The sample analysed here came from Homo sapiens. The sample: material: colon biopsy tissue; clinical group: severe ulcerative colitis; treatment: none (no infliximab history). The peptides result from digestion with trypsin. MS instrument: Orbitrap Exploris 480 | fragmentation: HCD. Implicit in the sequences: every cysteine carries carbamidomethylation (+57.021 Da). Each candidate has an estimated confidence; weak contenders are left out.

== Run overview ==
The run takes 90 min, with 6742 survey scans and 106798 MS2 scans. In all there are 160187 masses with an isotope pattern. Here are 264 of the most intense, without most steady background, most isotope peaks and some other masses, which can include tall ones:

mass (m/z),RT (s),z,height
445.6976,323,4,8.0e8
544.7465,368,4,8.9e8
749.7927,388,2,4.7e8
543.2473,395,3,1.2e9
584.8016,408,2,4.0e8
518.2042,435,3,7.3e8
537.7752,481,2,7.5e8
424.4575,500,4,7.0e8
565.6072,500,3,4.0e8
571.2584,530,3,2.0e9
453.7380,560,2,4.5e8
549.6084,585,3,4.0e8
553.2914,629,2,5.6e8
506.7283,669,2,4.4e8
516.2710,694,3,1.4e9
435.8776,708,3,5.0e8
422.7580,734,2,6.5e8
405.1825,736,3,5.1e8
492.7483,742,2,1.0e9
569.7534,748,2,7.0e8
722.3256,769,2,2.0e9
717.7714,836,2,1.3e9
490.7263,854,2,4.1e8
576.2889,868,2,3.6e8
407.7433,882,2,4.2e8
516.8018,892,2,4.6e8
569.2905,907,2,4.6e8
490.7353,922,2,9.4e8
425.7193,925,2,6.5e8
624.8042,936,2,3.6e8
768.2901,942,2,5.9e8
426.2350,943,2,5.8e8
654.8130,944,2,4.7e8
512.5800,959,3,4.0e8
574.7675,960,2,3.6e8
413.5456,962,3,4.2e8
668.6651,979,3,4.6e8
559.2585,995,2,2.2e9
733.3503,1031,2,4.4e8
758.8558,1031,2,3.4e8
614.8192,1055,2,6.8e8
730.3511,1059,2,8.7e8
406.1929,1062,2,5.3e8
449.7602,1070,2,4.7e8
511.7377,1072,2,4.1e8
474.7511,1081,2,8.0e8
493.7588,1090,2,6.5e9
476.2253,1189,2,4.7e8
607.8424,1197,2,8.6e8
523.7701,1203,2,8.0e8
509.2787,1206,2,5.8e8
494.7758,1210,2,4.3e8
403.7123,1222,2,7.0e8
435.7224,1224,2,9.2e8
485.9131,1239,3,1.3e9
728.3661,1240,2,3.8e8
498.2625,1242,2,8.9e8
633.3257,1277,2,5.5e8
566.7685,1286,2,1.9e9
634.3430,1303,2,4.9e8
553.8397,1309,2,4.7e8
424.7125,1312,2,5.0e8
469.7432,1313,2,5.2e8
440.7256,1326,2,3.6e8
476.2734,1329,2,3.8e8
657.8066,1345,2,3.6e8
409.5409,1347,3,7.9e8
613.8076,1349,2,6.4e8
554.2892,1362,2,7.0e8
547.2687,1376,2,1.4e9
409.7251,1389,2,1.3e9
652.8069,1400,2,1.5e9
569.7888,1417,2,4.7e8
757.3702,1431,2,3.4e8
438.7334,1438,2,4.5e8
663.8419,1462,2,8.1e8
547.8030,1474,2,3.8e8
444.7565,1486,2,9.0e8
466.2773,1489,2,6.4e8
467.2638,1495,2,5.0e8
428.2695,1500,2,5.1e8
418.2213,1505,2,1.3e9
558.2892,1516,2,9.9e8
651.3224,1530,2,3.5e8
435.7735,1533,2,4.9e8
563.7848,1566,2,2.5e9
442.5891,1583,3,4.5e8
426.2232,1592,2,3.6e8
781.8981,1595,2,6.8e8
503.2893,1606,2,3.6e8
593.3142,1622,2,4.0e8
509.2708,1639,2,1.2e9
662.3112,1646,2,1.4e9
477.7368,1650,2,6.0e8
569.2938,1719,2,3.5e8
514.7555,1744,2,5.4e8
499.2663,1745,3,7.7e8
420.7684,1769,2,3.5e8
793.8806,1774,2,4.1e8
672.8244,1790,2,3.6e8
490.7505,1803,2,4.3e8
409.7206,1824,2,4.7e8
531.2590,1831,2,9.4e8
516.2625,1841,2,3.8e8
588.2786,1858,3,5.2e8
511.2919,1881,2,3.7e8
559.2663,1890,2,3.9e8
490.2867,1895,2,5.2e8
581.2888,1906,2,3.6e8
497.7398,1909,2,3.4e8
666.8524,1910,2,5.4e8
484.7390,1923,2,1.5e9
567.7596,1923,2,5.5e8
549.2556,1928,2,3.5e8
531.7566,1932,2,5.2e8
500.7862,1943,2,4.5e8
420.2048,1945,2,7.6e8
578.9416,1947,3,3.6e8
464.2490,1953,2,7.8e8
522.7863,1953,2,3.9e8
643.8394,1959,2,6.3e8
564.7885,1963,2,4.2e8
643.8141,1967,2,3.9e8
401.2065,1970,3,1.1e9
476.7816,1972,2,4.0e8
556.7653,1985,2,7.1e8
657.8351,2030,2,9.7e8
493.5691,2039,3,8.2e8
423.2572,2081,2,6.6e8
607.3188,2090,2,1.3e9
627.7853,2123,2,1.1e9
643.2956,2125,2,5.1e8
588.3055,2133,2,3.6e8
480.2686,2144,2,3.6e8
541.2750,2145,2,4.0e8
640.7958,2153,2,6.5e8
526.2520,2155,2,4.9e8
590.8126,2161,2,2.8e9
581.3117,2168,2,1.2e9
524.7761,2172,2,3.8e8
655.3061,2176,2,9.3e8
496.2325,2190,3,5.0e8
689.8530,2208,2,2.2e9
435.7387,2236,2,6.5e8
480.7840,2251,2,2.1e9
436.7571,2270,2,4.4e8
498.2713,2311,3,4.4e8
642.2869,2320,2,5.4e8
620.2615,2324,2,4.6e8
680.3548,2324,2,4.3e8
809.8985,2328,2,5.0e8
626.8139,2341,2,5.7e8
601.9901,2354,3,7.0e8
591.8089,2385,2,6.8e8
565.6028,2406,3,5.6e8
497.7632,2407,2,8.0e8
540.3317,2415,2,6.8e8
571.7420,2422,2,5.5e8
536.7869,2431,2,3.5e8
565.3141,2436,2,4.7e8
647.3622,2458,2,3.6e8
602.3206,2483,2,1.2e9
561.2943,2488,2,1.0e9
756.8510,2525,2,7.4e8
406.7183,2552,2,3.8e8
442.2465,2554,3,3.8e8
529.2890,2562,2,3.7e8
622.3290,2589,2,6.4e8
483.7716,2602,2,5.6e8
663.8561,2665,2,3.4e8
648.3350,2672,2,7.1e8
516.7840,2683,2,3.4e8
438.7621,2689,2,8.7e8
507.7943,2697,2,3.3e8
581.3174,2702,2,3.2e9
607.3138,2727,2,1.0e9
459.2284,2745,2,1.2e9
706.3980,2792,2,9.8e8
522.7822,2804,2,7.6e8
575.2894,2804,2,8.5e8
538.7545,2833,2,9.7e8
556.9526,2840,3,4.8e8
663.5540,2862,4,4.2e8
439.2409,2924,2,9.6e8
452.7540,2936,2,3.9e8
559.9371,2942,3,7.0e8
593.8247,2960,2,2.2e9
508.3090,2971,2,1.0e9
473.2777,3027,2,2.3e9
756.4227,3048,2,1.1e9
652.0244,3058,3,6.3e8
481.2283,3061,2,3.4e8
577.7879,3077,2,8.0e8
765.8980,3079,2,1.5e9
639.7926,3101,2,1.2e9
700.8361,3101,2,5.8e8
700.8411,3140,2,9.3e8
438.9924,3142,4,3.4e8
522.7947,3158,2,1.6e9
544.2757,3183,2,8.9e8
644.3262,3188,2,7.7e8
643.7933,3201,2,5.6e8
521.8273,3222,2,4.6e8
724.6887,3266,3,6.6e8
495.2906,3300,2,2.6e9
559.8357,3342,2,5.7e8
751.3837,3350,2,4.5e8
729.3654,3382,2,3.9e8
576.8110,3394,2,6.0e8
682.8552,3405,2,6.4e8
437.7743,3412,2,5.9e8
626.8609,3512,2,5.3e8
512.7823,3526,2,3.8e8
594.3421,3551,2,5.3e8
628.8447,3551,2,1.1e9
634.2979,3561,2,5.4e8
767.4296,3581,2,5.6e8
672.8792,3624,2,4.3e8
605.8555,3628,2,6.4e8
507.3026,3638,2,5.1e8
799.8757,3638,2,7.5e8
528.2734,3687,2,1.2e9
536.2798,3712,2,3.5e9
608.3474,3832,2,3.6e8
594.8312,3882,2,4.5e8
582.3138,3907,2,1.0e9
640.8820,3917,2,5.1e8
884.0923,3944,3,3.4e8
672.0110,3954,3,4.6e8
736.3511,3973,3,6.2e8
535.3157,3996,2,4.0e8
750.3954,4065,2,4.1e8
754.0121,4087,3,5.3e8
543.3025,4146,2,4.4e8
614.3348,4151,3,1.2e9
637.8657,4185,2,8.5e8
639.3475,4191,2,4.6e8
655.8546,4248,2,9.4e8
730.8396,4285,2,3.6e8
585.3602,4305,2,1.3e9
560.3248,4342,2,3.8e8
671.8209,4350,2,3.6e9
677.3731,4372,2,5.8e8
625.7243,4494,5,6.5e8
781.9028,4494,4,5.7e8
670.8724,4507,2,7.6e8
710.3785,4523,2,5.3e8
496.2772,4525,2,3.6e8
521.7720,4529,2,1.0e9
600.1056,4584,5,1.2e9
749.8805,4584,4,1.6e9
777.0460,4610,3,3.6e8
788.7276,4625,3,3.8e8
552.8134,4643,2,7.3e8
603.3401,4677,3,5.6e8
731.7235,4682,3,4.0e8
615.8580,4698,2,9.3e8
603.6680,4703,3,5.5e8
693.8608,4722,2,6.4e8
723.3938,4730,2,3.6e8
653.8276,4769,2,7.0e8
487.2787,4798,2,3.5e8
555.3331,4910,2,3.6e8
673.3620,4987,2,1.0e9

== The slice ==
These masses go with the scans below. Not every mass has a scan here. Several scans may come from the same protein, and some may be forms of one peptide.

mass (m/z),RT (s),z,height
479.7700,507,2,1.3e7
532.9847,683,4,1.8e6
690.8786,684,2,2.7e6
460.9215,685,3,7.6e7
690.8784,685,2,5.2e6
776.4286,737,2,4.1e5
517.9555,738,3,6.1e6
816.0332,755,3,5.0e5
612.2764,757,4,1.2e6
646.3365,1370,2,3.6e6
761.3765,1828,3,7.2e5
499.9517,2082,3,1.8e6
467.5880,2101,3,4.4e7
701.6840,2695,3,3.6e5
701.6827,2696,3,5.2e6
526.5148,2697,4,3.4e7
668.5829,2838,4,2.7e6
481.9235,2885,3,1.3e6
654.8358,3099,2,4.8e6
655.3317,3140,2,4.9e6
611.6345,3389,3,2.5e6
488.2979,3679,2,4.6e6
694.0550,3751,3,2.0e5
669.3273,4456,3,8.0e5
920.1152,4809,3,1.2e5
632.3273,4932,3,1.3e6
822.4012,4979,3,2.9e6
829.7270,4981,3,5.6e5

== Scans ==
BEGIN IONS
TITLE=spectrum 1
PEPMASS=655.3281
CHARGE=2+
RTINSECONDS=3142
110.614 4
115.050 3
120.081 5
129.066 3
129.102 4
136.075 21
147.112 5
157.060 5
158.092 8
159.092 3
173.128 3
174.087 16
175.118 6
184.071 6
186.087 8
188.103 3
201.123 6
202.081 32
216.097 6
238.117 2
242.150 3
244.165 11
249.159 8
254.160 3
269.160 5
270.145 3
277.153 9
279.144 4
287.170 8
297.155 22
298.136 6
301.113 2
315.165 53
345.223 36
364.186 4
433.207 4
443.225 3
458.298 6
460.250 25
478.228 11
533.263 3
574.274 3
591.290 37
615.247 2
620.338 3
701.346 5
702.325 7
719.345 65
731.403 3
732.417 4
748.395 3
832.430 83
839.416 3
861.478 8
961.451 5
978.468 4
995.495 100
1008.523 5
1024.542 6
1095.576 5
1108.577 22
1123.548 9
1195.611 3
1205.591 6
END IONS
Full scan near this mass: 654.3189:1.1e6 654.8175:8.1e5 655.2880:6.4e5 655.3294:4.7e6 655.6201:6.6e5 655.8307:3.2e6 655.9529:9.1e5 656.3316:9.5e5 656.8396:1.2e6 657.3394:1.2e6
Labelled peaks:
147.112,y1
591.290,y5
719.345,y6
832.430,y7
995.495,y8
1108.577,y9
1195.611,y10
202.081,b2
315.165,b3
478.228,b4
129.102,y1-H2O
701.346,y6-H2O
702.325,y6-NH3
978.468,y8-NH3
184.071,b2-H2O
297.155,b3-H2O
298.136,b3-NH3
174.087,a2
287.170,a3
173.128,SL-CO internal
201.123,SL internal
242.150,LQ internal
136.075,Imm-Y
Putative IDs: {"NSLYLQM[Oxidation]N[Ammonia-loss]SLK": "70%"}
From: Immunoglobulin heavy variable 3-72 (IGHV3-72, A0A0B4J1Y9), if the peptide is right

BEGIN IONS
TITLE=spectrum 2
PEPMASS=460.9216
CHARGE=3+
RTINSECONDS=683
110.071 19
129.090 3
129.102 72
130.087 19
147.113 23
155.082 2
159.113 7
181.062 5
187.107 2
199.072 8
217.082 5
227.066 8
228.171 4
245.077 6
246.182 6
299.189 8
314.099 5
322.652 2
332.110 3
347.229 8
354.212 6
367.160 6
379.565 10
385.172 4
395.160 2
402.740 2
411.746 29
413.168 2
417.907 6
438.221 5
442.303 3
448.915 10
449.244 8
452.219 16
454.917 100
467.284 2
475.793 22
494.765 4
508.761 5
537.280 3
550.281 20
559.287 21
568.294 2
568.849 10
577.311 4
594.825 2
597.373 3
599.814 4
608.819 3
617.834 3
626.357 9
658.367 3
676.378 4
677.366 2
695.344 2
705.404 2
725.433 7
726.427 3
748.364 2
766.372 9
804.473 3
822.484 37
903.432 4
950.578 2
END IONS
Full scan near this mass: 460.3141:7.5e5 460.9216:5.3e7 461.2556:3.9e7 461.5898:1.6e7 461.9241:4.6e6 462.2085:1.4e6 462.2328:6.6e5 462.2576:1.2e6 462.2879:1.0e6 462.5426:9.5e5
Labelled peaks:
147.113,y1
246.182,y2
347.229,y3
597.373,y5
299.189,y5++
725.433,y7
822.484,y8
411.746,y8++
950.578,y9
475.793,y9++
568.849,y11++
379.565,y11+++
626.357,y12++
417.907,y12+++
245.077,b2
332.110,b3
568.294,b11++
617.834,b12++
129.102,y1-H2O
130.087,y1-NH3
228.171,y2-H2O
442.303,y4-H2O
354.212,y7-H2O++
804.473,y8-H2O
402.740,y8-H2O++
467.284,y9-NH3++
227.066,b2-H2O
314.099,b3-H2O
413.168,b4-H2O
695.344,b7-H2O
766.372,b8-H2O
903.432,b9-H2O
452.219,b9-H2O++
508.761,b10-H2O++
559.287,b11-H2O++
608.819,b12-H2O++
217.082,a2
454.917,parent-H2O+++
155.082,PG internal
159.113,SV-CO internal
187.107,SV internal
577.311,PGAHLT internal
110.071,Imm-H
Putative IDs: {"EDSVKPGAHLTVK": "99%"}
From: Heterogeneous nuclear ribonucleoprotein A3 (HNRNPA3, P51991)

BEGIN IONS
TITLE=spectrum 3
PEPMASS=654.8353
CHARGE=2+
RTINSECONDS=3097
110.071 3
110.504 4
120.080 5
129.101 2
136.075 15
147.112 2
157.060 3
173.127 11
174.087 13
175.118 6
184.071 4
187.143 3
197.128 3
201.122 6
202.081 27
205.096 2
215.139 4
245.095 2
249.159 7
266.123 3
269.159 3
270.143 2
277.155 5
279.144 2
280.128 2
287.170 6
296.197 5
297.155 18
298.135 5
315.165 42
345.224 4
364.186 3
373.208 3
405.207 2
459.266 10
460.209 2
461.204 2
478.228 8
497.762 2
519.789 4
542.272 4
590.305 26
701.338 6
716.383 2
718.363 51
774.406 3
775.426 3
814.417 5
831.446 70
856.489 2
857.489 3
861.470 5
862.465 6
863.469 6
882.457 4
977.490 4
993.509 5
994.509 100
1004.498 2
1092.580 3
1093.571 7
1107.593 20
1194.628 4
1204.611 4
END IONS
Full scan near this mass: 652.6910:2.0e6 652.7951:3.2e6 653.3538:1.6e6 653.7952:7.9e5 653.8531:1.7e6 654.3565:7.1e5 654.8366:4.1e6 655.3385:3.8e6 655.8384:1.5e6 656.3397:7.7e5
Labelled peaks:
147.112,y1
590.305,y5
718.363,y6
831.446,y7
994.509,y8
497.762,y8++
1107.593,y9
1194.628,y10
202.081,b2
315.165,b3
478.228,b4
129.101,y1-H2O
701.338,y6-NH3
814.417,y7-NH3
977.490,y8-NH3
184.071,b2-H2O
297.155,b3-H2O
298.135,b3-NH3
461.204,b4-NH3
174.087,a2
287.170,a3
277.155,LY internal
136.075,Imm-Y
Putative IDs: {"NSLYLQM[Oxidation]NS[Dehydrated]LK": "85%"}
From: Immunoglobulin heavy variable 3-72 (IGHV3-72, A0A0B4J1Y9)

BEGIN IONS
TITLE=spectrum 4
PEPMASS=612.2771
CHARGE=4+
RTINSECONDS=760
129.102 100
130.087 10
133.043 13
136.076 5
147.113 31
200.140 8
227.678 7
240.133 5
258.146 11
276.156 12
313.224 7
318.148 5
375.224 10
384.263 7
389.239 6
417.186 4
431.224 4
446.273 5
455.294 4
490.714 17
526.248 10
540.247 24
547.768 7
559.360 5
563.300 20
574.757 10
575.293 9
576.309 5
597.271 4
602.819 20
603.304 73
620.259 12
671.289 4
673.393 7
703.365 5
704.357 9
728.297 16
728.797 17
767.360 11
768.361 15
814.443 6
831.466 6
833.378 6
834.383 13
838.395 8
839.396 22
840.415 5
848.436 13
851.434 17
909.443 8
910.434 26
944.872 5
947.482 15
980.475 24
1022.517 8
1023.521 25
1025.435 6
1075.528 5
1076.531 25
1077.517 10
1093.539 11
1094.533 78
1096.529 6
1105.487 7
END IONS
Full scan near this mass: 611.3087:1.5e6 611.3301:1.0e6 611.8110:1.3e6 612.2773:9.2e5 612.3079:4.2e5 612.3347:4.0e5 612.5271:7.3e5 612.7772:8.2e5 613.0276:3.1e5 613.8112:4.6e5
Labelled peaks:
147.113,y1
446.273,y3
559.360,y4
673.393,y5
831.466,y7
597.271,y14+++
431.224,b3
490.714,b7++
540.247,b8++
620.259,b9++
728.297,b11++
129.102,y1-H2O
130.087,y1-NH3
258.146,y2-NH3
814.443,y7-NH3
276.156,b2-H2O
133.043,Imm-C(cam)
136.076,Imm-Y
728.797,b11++ iso1
Putative IDs: {"HRHPECYVCTDCGTNLK[Carbamyl]QK": "90%"}
From: PDZ and LIM domain protein 1 (PDLIM1, O00151)

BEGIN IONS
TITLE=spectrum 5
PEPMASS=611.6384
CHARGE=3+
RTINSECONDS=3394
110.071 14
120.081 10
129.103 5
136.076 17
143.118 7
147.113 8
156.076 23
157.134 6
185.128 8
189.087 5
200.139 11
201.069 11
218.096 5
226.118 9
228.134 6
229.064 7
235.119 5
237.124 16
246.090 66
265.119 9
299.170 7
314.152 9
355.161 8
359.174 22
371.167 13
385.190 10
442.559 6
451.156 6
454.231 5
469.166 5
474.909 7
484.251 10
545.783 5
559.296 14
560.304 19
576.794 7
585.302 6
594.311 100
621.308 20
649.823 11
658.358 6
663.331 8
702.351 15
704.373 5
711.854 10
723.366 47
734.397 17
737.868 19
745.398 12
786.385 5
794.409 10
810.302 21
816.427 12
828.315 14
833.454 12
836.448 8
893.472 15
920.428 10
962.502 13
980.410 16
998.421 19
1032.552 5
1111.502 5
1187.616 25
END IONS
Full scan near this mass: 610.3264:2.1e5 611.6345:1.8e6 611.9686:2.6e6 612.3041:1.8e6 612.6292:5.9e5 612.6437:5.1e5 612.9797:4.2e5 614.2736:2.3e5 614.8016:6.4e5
Labelled peaks:
156.076,y1
371.167,y4
484.251,y5
621.308,y6
734.397,y7
833.454,y8
962.502,y9
545.783,y10++
1187.616,y11
594.311,y11++
702.351,y13++
737.868,y14++
794.409,y15++
246.090,b2
359.174,b3
585.302,y11-H2O++
649.823,y12-H2O++
229.064,b2-NH3
218.096,a2
157.134,LA-CO internal
185.128,LA internal
200.139,NL-CO internal
226.118,PQ internal
228.134,NL internal
299.170,NLA internal
355.161,EPQ internal
454.231,PQEV internal
704.373,PQEVLH internal
110.071,Imm-H
Putative IDs: {"MNLASEPQEVLHIGSAH": "99%"}
From: PDZ and LIM domain protein 1 (PDLIM1, O00151)

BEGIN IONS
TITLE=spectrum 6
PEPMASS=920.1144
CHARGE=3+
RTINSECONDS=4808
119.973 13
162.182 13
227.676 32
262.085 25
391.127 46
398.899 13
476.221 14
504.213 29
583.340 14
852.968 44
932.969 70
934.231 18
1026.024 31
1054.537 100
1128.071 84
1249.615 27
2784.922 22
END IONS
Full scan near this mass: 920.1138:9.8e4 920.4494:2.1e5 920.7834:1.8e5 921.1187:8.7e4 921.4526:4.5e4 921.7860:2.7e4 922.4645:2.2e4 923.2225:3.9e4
Labelled peaks:
583.340,y10++
852.968,y15++
1026.024,y17++
1054.537,y18++
1128.071,y19++
262.085,b2
391.127,b3
504.213,b4
476.221,a4
Putative IDs: {"TCEIFGWCPVEVDDDIPRPALLR": "90%"}
From: P2X purinoceptor 1 (P2RX1, P51575)

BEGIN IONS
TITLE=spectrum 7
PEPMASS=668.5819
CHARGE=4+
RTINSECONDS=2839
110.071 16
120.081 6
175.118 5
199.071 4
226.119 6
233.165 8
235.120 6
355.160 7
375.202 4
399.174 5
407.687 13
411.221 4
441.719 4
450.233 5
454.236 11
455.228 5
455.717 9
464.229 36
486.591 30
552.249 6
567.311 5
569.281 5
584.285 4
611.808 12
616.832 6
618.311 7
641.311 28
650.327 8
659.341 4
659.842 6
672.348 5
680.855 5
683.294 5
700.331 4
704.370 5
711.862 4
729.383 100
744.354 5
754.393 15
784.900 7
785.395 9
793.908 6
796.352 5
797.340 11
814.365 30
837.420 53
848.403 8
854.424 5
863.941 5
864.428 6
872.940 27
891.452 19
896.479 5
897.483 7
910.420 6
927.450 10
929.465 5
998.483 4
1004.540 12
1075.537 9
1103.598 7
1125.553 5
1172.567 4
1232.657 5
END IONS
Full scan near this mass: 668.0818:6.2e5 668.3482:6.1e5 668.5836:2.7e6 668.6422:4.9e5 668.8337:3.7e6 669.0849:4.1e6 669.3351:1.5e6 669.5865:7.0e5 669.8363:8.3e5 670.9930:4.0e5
Labelled peaks:
175.118,y1
584.285,y5
641.311,y6
754.393,y7
891.452,y8
1004.540,y9
1103.598,y10
1232.657,y11
616.832,y11++
680.855,y12++
454.236,y12+++
729.383,y13++
486.591,y13+++
793.908,y14++
837.420,y15++
872.940,y16++
929.465,y17++
235.120,b2
569.281,b4
700.331,b5
814.365,b6
407.687,b6++
927.450,b7
464.229,b7++
998.483,b8
672.348,y12-NH3++
784.900,y14-H2O++
785.395,y14-NH3++
863.941,y16-H2O++
864.428,y16-NH3++
552.249,b4-NH3
683.294,b5-NH3
796.352,b6-H2O
797.340,b6-NH3
399.174,b6-NH3++
910.420,b7-NH3
455.228,b7-H2O++
455.717,b7-NH3++
226.119,PQ internal
355.160,EPQ internal
567.311,PQEVL internal
704.370,PQEVLH internal
110.071,Imm-H
Putative IDs: {"HPYK[Carbamyl]MNLASEPQEVLHIGSAHNR": "90%"}
From: PDZ and LIM domain protein 1 (PDLIM1, O00151)

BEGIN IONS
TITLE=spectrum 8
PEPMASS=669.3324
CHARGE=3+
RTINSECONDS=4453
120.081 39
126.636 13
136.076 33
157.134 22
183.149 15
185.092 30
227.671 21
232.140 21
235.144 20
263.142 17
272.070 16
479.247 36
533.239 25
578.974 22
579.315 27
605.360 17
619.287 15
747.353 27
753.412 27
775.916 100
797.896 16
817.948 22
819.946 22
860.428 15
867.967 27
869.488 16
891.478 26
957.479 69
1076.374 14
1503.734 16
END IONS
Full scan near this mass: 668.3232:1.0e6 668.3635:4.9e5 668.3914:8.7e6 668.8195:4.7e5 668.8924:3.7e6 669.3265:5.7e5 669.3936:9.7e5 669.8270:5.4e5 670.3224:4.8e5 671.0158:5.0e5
Labelled peaks: none
Putative IDs: not identified

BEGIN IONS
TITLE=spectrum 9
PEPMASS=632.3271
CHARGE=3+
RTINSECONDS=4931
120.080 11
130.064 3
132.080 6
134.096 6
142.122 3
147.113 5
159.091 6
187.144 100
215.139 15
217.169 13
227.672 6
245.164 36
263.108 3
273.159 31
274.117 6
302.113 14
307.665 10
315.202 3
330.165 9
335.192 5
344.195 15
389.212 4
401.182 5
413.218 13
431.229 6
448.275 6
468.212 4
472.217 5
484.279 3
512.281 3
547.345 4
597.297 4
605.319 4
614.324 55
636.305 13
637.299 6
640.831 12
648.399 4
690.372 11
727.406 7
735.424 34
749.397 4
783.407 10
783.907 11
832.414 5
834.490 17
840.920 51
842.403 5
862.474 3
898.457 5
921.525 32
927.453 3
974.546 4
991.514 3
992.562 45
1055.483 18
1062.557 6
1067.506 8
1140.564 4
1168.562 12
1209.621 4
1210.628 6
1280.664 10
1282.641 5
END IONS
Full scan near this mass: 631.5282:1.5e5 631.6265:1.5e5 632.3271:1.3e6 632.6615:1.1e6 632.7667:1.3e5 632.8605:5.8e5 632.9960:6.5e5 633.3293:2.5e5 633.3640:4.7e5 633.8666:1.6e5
Labelled peaks:
147.113,y1
389.212,y3
614.324,y5
307.665,y5++
727.406,y6
991.514,y8
1062.557,y9
1209.621,y10
605.319,y10++
1280.664,y11
640.831,y11++
690.372,y12++
783.407,y13++
840.920,y14++
215.139,b2
330.165,b3
1055.483,b9
1168.562,b10
832.414,y14-NH3++
597.297,b5-H2O
187.144,a2
1140.564,a10
274.117,DW-CO internal
302.113,DW internal
401.182,DWV internal
472.217,DWVA internal
120.080,Imm-F
159.091,Imm-W
783.907,y13++ iso1
1210.628,y10 iso1
Putative IDs: {"TIDWVAFAEIIPQNQK with a sodium ion in place of a proton (+21.982 Da) (unlocalised)": "90%"}
From: ATP synthase peripheral stalk subunit d, mitochondrial (ATP5PD, O75947)

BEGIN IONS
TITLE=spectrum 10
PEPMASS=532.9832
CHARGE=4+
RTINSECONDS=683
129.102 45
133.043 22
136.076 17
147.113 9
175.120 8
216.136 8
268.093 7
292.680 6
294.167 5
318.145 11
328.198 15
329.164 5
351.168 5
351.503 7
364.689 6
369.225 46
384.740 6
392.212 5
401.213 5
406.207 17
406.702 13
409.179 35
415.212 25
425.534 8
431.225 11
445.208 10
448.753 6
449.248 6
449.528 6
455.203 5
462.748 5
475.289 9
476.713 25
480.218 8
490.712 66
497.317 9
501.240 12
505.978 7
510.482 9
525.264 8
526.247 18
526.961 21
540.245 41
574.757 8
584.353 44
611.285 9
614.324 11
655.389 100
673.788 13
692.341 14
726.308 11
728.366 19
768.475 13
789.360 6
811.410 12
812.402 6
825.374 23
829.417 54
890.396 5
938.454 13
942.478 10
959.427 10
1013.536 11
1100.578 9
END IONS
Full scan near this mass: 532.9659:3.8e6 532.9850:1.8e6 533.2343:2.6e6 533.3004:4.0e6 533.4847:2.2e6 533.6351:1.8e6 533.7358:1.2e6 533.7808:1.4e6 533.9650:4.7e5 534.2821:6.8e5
Against scan 4, this peptide measures about 317.18 Da lighter. Recurring here: scan 4's b3, b7++, b8++ and y1.
Labelled peaks:
147.113,y1
475.289,y4
692.341,y6
789.360,y7
890.396,y8
294.167,b2
431.225,b3
329.164,b5++
409.179,b6++
490.712,b7++
540.245,b8++
129.102,y1-H2O
133.043,Imm-C(cam)
136.076,Imm-Y
Putative IDs: {"HRHPECYVCTD[Dehydrated]CGTNLK": "70%", "HRHPECYVCT[Dehydrated]DCGTNLK": "20%"}
Positional isomers that this scan does not fully resolve.
From: PDZ and LIM domain protein 1 (PDLIM1, O00151)

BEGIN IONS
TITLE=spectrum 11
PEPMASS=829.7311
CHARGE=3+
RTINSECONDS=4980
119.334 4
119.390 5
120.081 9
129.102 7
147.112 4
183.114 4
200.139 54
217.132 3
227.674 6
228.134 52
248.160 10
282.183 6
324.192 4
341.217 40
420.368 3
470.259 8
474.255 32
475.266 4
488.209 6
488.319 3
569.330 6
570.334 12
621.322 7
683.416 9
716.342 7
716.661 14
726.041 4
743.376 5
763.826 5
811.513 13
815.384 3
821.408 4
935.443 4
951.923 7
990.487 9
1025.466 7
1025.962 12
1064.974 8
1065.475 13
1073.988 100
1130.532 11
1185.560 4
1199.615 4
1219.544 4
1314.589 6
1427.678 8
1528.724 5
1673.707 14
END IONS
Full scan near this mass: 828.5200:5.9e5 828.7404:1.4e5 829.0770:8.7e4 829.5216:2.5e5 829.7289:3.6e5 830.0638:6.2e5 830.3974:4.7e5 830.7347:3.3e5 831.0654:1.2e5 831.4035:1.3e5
Labelled peaks:
147.112,y1
248.160,y2
474.255,y4
621.322,y5
821.408,y7
935.443,y8
1185.560,y10
1314.589,y11
1427.678,y12
1528.724,y13
951.923,y16++
1025.466,y17++
1073.988,y18++
1130.532,y19++
228.134,b2
341.217,b3
129.102,y1-H2O
1064.974,y18-H2O++
1065.475,y18-NH3++
324.192,b3-NH3
200.139,a2
120.081,Imm-F
1025.962,y17++ iso1
Putative IDs: {"NLIPFDQMTIEDLNEAFPETK + a sodium ion in place of a proton (+21.982 Da) (site open)": "90%"}
From: ATP synthase peripheral stalk subunit d, mitochondrial (ATP5PD, O75947)

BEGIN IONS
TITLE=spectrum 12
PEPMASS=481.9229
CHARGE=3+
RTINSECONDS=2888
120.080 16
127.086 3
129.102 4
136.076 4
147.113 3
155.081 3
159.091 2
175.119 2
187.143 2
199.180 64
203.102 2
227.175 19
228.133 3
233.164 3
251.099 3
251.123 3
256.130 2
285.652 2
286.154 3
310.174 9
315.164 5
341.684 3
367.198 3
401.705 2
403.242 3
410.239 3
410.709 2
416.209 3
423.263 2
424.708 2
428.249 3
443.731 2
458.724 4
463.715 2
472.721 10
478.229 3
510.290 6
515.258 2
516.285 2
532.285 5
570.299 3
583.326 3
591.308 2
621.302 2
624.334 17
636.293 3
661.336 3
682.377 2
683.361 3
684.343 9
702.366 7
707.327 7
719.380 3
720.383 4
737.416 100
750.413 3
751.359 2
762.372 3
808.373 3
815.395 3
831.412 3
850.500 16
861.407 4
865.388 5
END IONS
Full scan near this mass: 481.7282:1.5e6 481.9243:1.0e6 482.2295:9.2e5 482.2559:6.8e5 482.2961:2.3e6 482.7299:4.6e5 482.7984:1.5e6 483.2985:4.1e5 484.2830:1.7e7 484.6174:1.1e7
Labelled peaks:
175.119,y1
403.242,y3
532.285,y4
661.336,y5
762.372,y6
286.154,b2
583.326,b5
515.258,y4-NH3
159.091,Imm-W
Putative IDs: {"VWSPLVTEEGK[Carbamyl]R": "40%"}
From: PDZ and LIM domain protein 1 (PDLIM1, O00151), if the peptide is right

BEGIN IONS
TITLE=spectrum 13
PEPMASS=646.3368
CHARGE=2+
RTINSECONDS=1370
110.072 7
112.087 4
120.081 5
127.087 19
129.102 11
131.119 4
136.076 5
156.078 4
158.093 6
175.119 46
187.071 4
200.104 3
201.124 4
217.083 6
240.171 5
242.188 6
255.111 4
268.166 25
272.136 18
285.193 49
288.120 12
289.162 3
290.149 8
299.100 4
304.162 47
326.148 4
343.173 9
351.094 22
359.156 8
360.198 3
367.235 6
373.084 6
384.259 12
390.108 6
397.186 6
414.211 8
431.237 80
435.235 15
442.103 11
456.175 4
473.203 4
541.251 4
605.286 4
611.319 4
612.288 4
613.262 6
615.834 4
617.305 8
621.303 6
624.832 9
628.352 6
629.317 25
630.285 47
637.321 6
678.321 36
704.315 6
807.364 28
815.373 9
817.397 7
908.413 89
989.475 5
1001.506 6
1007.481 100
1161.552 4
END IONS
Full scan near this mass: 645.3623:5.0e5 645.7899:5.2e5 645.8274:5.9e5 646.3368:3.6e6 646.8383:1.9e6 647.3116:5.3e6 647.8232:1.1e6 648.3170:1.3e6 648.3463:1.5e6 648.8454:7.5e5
Labelled peaks: none
Putative IDs: not identified

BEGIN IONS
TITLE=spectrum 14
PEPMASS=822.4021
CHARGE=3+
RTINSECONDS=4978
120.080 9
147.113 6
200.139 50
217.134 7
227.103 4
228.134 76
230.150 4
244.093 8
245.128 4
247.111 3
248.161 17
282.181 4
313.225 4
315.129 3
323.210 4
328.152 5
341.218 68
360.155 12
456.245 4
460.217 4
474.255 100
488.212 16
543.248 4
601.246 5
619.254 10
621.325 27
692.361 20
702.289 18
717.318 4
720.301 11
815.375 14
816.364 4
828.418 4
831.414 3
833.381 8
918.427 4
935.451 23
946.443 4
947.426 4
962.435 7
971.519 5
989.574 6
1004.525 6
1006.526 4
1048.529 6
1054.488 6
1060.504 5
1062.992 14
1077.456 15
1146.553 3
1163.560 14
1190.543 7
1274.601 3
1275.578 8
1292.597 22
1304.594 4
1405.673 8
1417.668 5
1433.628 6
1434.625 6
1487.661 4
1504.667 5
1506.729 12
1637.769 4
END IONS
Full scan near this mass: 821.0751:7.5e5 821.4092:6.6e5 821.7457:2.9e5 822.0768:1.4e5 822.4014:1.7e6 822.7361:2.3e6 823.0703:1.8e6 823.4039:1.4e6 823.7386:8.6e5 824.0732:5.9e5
Compared with scan 11, this peptide measures about 21.99 Da lighter. The peaks in common include scan 11's b2, b3, y1, y2, y4, y5 and y8. Moved by the same mass, divided by the ion's charge: scan 11's y10 to 1163.560, y11 to 1292.597, y12 to 1405.673, y13 to 1506.729, y18++ to 1062.992.
Labelled peaks:
147.113,y1
248.161,y2
474.255,y4
621.325,y5
692.361,y6
935.451,y8
1048.529,y9
1163.560,y10
1292.597,y11
1405.673,y12
1506.729,y13
1637.769,y14
1062.992,y18++
228.134,b2
341.218,b3
828.418,b7
1060.504,b9
1417.668,b12
230.150,y2-H2O
456.245,y4-H2O
918.427,y8-NH3
1275.578,y11-NH3
1054.488,y18-NH3++
323.210,b3-H2O
200.139,a2
313.225,a3
217.134,PF-CO internal
227.103,PE internal
244.093,DQ internal
245.128,PF internal
315.129,NEA internal
328.152,PET internal
360.155,PFD internal
488.212,PFDQ internal
619.254,PFDQM internal
720.301,PFDQMT internal
120.080,Imm-F
Putative IDs: {"NLIPFDQMTIEDLNEAFPETK": "99%"}
From: ATP synthase peripheral stalk subunit d, mitochondrial (ATP5PD, O75947)

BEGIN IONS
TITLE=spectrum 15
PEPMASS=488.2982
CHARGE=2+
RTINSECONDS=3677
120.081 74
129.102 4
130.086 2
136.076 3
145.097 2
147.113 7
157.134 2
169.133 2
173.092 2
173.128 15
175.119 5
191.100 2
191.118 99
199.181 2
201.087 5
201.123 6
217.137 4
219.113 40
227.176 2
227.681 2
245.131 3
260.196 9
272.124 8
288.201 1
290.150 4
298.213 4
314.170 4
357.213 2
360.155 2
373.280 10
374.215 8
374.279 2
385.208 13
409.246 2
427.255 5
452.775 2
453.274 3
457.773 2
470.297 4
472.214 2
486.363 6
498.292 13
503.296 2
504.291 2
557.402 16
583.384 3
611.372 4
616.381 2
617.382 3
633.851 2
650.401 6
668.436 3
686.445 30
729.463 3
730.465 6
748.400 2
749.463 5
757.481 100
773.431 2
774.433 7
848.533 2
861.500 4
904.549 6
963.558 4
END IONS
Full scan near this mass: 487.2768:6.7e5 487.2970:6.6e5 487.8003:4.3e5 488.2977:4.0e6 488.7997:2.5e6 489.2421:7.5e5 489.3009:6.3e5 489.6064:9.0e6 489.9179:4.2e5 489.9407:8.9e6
Labelled peaks:
147.113,y1
260.196,y2
373.280,y3
486.363,y4
557.402,y5
686.445,y6
757.481,y7
904.549,y8
452.775,y8++
219.113,b2
290.150,b3
129.102,y1-H2O
130.086,y1-NH3
668.436,y6-H2O
472.214,b5-H2O
191.118,a2
173.092,AE-CO internal
199.181,LL-CO internal
201.087,AE internal
227.176,LL internal
272.124,AEA internal
298.213,ALL internal
314.170,EAL internal
385.208,AEAL internal
427.255,EALL internal
120.081,Imm-F
Putative IDs: {"AFAEALLLK": "99%"}
From: 15-hydroxyprostaglandin dehydrogenase [NAD(+)] (HPGD, P15428)

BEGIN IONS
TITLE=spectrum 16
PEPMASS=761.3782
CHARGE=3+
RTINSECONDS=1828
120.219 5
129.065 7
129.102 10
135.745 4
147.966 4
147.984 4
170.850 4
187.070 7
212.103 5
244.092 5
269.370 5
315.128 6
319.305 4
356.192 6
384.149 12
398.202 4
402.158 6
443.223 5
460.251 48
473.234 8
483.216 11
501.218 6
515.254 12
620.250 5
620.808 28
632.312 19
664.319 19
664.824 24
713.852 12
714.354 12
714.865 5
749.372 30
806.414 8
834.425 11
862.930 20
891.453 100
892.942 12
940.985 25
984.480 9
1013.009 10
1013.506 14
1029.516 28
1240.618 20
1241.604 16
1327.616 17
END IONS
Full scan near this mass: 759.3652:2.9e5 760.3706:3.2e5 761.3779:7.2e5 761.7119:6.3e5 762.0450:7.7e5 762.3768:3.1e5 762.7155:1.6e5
Labelled peaks:
632.312,y5
1029.516,y9
515.254,y9++
1240.618,y11
620.808,y11++
1327.616,y12
664.319,y12++
713.852,y13++
749.372,y14++
834.425,y16++
862.930,y17++
891.453,y18++
940.985,y19++
984.480,y20++
1013.009,y21++
129.065,b2
315.128,b4
402.158,b5
501.218,b6
384.149,b5-H2O
483.216,b6-H2O
473.234,a6
187.070,GE internal
212.103,PN internal
244.092,GEG internal
398.202,VSPN internal
664.824,y12++ iso1
714.354,y13++ iso1
1013.506,y21++ iso1
Putative IDs: {"AGEGSVGGGLAVSPNPGDKPMTQR": "99%"}
From: Membrane protein FAM174A (FAM174A, Q8TBP5)

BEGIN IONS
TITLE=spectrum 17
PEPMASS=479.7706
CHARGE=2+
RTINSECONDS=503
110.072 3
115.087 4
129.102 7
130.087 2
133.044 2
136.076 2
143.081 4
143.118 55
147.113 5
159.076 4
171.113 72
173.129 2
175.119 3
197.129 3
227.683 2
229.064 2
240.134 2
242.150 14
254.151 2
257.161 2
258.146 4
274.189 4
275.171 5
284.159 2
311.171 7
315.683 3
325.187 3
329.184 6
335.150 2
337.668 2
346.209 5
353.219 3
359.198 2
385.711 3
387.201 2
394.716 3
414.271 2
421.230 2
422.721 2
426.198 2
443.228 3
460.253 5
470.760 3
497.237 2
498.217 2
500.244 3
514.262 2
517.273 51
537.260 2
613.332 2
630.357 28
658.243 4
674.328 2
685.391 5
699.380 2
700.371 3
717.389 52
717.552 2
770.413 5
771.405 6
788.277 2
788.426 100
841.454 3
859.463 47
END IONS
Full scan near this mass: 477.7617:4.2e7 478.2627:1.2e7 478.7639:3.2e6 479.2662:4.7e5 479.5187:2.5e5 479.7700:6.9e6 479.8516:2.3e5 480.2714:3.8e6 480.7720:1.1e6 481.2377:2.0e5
Labelled peaks:
147.113,y1
275.171,y2
346.209,y3
460.253,y4
517.273,y5
630.357,y6
315.683,y6++
717.389,y7
359.198,y7++
788.426,y8
394.716,y8++
859.463,y9
171.113,b2
242.150,b3
329.184,b4
613.332,b7
129.102,y1-H2O
130.087,y1-NH3
257.161,y2-H2O
258.146,y2-NH3
443.228,y4-NH3
500.244,y5-NH3
699.380,y7-H2O
770.413,y8-H2O
771.405,y8-NH3
385.711,y8-H2O++
841.454,y9-H2O
421.230,y9-H2O++
311.171,b4-H2O
143.118,a2
470.760,parent-H2O++
115.087,AA-CO internal
143.081,AA internal
159.076,AS internal
Putative IDs: {"VAASIGNAQK": "99%"}
From: PDZ and LIM domain protein 1 (PDLIM1, O00151)

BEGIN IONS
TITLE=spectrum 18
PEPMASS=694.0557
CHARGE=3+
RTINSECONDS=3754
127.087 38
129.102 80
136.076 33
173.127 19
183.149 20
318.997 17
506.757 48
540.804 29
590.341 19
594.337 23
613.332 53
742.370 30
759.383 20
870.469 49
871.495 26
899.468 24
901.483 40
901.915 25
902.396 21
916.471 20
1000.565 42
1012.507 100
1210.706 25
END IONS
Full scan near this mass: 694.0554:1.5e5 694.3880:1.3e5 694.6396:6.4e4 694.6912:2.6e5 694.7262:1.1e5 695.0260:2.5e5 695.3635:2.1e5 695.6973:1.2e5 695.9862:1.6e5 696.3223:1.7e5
Labelled peaks:
901.483,y7
1000.565,y8
1210.706,y10
613.332,b5
742.370,b6
870.469,b7
540.804,b9++
590.341,b10++
129.102,y1-H2O
127.087,b2-NH3++
Putative IDs: {"RLDIDEKPLVVQLNWNK": "90%"}
From: Afadin (AFDN, P55196)

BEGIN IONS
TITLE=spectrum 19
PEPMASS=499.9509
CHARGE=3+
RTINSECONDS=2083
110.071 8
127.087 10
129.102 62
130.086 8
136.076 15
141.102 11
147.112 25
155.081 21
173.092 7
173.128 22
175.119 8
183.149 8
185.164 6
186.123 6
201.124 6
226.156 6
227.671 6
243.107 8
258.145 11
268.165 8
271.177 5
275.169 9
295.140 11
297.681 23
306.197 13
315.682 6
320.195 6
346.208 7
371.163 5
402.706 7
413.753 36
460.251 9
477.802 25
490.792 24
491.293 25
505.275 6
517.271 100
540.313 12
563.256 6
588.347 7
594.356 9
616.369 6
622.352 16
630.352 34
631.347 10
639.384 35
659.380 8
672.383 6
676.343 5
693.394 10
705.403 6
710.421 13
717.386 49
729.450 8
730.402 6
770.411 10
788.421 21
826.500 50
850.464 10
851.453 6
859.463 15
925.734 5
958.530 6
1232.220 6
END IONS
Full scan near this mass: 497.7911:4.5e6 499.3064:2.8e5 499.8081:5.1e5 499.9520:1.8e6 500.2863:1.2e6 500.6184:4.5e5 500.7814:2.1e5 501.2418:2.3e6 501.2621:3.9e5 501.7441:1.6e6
Against scan 17, this peptide measures about 539.30 Da heavier. The peaks in common include that scan's y3, y4, y5, y6, y6++, y7, y8 and y9. Shifted by that mass: that scan's b2 to 710.421 (b7 here).
Labelled peaks:
147.112,y1
275.169,y2
346.208,y3
460.251,y4
517.271,y5
630.352,y6
315.682,y6++
717.386,y7
788.421,y8
859.463,y9
958.530,y10
268.165,b3
540.313,b5
639.384,b6
320.195,b6++
710.421,b7
491.293,b10++
129.102,y1-H2O
130.086,y1-NH3
258.145,y2-NH3
770.411,y8-H2O
622.352,b6-NH3
693.394,b7-NH3
850.464,b9-H2O
851.453,b9-NH3
141.102,a2
173.128,VT-CO internal
201.124,VT internal
243.107,GNA internal
271.177,K[Carbamyl]V internal
Putative IDs: {"APVTK[Carbamyl]VAASIGNAQK": "80%", "[Carbamyl]-APVTKVAASIGNAQK": "5%"}
Positional isomers that this scan does not fully resolve.
From: PDZ and LIM domain protein 1 (PDLIM1, O00151)

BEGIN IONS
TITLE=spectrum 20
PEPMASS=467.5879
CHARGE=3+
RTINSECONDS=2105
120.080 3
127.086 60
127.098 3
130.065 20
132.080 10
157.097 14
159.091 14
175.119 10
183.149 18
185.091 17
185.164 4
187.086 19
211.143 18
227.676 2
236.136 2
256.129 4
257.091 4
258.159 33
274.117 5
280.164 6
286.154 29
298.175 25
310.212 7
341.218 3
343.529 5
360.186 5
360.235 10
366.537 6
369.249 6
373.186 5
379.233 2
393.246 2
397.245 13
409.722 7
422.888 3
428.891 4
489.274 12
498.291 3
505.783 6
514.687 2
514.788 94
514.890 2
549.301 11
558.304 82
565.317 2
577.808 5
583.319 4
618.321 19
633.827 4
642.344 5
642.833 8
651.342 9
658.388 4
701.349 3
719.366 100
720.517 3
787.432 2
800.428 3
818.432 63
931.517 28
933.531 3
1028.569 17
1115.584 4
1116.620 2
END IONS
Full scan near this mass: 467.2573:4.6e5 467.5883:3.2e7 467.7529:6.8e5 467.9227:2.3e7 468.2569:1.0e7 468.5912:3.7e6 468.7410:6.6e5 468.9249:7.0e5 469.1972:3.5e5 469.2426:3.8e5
Labelled peaks:
175.119,y1
360.235,y3
489.274,y4
618.321,y5
719.366,y6
360.186,y6++
818.432,y7
409.722,y7++
931.517,y8
1028.569,y9
514.788,y9++
343.529,y9+++
558.304,y10++
651.342,y11++
286.154,b2
373.186,b3
583.319,b5
236.136,y4-H2O++
701.349,y6-H2O
800.428,y7-H2O
505.783,y9-H2O++
549.301,y10-H2O++
642.344,y11-H2O++
642.833,y11-NH3++
565.317,b5-H2O
258.159,a2
157.097,SP-CO internal
183.149,PL-CO internal
185.091,SP internal
211.143,PL internal
274.117,WS internal
280.164,SPL-H2O internal
298.175,SPL internal
310.212,PLV internal
397.245,SPLV internal
159.091,Imm-W
Putative IDs: {"VWSPLVTEEGKR": "99%"}
From: PDZ and LIM domain protein 1 (PDLIM1, O00151)

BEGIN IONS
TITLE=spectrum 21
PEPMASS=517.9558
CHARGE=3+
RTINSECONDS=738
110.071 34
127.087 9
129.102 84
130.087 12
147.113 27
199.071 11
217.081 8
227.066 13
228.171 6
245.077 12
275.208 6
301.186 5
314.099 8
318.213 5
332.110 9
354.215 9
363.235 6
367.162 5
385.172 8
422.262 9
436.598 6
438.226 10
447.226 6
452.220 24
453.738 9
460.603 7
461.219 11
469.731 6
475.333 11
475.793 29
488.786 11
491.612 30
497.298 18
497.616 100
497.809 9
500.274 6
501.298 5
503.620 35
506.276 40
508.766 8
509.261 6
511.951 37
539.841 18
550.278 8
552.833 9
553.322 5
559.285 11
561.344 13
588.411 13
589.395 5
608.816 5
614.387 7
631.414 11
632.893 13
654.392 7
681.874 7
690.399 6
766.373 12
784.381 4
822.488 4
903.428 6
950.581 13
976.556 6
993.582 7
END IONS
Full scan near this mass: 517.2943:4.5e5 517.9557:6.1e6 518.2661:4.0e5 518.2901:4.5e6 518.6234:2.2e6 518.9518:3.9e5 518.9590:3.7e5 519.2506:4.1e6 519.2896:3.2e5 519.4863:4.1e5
Against scan 2, this peptide measures about 171.10 Da heavier. Shared peaks include scan 2's b2, b3 and y1. Moved by the same mass, divided by the ion's charge: that scan's y8 to 993.582 (y9 here), y8++ to 497.298 (y9++ here), y9++ to 561.344 (y10++ here), y11++ to 654.392 (y12++ here), y11+++ to 436.598 (y12+++ here).
Labelled peaks:
147.113,y1
318.213,y2
631.414,y5
993.582,y9
497.298,y9++
561.344,y10++
654.392,y12++
436.598,y12+++
245.077,b2
332.110,b3
784.381,b8
461.219,b9++
129.102,y1-H2O
130.087,y1-NH3
301.186,y2-NH3
501.298,y4-NH3
614.387,y5-NH3
822.488,y7-NH3
976.556,y9-NH3
488.786,y9-NH3++
552.833,y10-NH3++
227.066,b2-H2O
314.099,b3-H2O
766.373,b8-H2O
903.428,b9-H2O
452.220,b9-H2O++
508.766,b10-H2O++
509.261,b10-NH3++
559.285,b11-H2O++
608.816,b12-H2O++
217.081,a2
511.951,parent-H2O+++
354.215,KPGA internal
110.071,Imm-H
Putative IDs: {"EDSVKPGAHLTVK[Carbamyl]K": "85%"}
From: Heterogeneous nuclear ribonucleoprotein A3 (HNRNPA3, P51991)

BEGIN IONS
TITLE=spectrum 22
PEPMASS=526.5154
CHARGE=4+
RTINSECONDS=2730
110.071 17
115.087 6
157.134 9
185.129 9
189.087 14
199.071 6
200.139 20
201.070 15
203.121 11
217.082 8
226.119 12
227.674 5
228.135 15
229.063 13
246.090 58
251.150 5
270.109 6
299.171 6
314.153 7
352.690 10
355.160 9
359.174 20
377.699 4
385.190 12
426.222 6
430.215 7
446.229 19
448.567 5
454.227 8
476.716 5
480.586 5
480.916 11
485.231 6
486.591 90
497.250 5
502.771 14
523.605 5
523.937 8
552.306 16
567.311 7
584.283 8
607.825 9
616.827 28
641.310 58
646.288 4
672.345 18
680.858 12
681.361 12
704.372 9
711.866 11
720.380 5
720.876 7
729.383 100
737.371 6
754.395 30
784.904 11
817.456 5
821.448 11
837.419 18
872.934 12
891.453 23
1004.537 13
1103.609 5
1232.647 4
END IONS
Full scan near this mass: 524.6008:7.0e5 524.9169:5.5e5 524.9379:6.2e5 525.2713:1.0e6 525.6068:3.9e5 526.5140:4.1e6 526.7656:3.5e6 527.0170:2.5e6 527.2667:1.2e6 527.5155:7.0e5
Relative to scan 5, the neutral mass is about 270.14 Da heavier. Shared peaks include that scan's b2 and b3. Moved by the same mass: that scan's y1 to 426.222 (y3 here), y4 to 641.310 (y6 here), y5 to 754.395 (y7 here), y6 to 891.453 (y8 here), y7 to 1004.537 (y9 here).
Labelled peaks:
426.222,y3
584.283,y5
641.310,y6
754.395,y7
377.699,y7++
891.453,y8
446.229,y8++
1004.537,y9
502.771,y9++
1103.609,y10
552.306,y10++
1232.647,y11
616.827,y11++
680.858,y12++
729.383,y13++
486.591,y13+++
837.419,y15++
872.934,y16++
246.090,b2
359.174,b3
430.215,b4
646.288,b6
737.371,y7-NH3
607.825,y11-H2O++
672.345,y12-NH3++
720.380,y13-H2O++
720.876,y13-NH3++
784.904,y14-H2O++
229.063,b2-NH3
157.134,LA-CO internal
185.129,LA internal
189.087,SE-CO internal
199.071,SE-H2O internal
200.139,NL-CO internal
217.082,SE internal
226.119,PQ internal
228.135,NL internal
251.150,LH internal
299.171,NLA internal
355.160,EPQ internal
454.227,PQEV internal
567.311,PQEVL internal
704.372,PQEVLH internal
110.071,Imm-H
681.361,y12++ iso1
Putative IDs: {"MNLASEPQEVLHIGSAHNR": "99%"}
From: PDZ and LIM domain protein 1 (PDLIM1, O00151)

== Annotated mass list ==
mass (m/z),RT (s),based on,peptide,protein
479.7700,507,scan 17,VAASIGNAQK,PDLIM1
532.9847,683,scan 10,HRHPECYVCTD[Dehydrated]CGTNLK (site uncertain),PDLIM1
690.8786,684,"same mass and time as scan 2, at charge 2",EDSVKPGAHLTVK,HNRNPA3
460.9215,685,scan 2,EDSVKPGAHLTVK,HNRNPA3
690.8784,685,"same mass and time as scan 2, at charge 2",EDSVKPGAHLTVK,HNRNPA3
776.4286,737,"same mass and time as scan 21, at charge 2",EDSVKPGAHLTVK[Carbamyl]K,HNRNPA3
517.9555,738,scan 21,EDSVKPGAHLTVK[Carbamyl]K,HNRNPA3
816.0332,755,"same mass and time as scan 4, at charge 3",HRHPECYVCTDCGTNLK[Carbamyl]QK,PDLIM1
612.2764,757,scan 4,HRHPECYVCTDCGTNLK[Carbamyl]QK,PDLIM1
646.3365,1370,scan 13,unassigned,-
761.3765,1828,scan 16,AGEGSVGGGLAVSPNPGDKPMTQR,FAM174A
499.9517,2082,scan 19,APVTK[Carbamyl]VAASIGNAQK (site uncertain),PDLIM1
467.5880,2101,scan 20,VWSPLVTEEGKR,PDLIM1
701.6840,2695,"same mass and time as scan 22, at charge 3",MNLASEPQEVLHIGSAHNR,PDLIM1
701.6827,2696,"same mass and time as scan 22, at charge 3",MNLASEPQEVLHIGSAHNR,PDLIM1
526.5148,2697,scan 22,MNLASEPQEVLHIGSAHNR,PDLIM1
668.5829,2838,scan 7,HPYK[Carbamyl]MNLASEPQEVLHIGSAHNR,PDLIM1
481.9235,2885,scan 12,VWSPLVTEEGK[Carbamyl]R (only a guess),"PDLIM1, if the peptide is right"
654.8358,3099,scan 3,NSLYLQM[Oxidation]NS[Dehydrated]LK,IGHV3-72
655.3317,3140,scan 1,NSLYLQM[Oxidation]N[Ammonia-loss]SLK (uncertain),"IGHV3-72, if the peptide is right"
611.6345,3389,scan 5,MNLASEPQEVLHIGSAH,PDLIM1
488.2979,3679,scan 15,AFAEALLLK,HPGD
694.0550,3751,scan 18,RLDIDEKPLVVQLNWNK,AFDN
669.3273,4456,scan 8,unassigned,-
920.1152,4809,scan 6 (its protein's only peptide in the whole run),TCEIFGWCPVEVDDDIPRPALLR,P2RX1 (rests on one peptide)
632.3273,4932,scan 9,TIDWVAFAEIIPQNQK with a sodium ion in place of a proton (+21.982 Da) (unlocalised),ATP5PD
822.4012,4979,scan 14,NLIPFDQMTIEDLNEAFPETK,ATP5PD
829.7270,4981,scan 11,NLIPFDQMTIEDLNEAFPETK with a sodium ion in place of a proton (+21.982 Da) (unlocalised),ATP5PD

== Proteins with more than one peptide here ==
- Scans 2 and 21: 2 peptides of Heterogeneous nuclear ribonucleoprotein A3 (HNRNPA3, P51991). These scans cover residues 114-127 of its 378 residues.
- Scans 4, 5, 7, 10, 17, 19, 20 and 22: 8 peptides of PDZ and LIM domain protein 1 (PDLIM1, O00151). These scans cover residues 88-122, 242-256 and 278-296 of its 329 residues. Scan 12 may belong here too.
- Scans 9, 11 and 14: 2 peptides of ATP synthase peripheral stalk subunit d, mitochondrial (ATP5PD, O75947). These scans cover residues 10-25 and 124-144 of its 161 residues.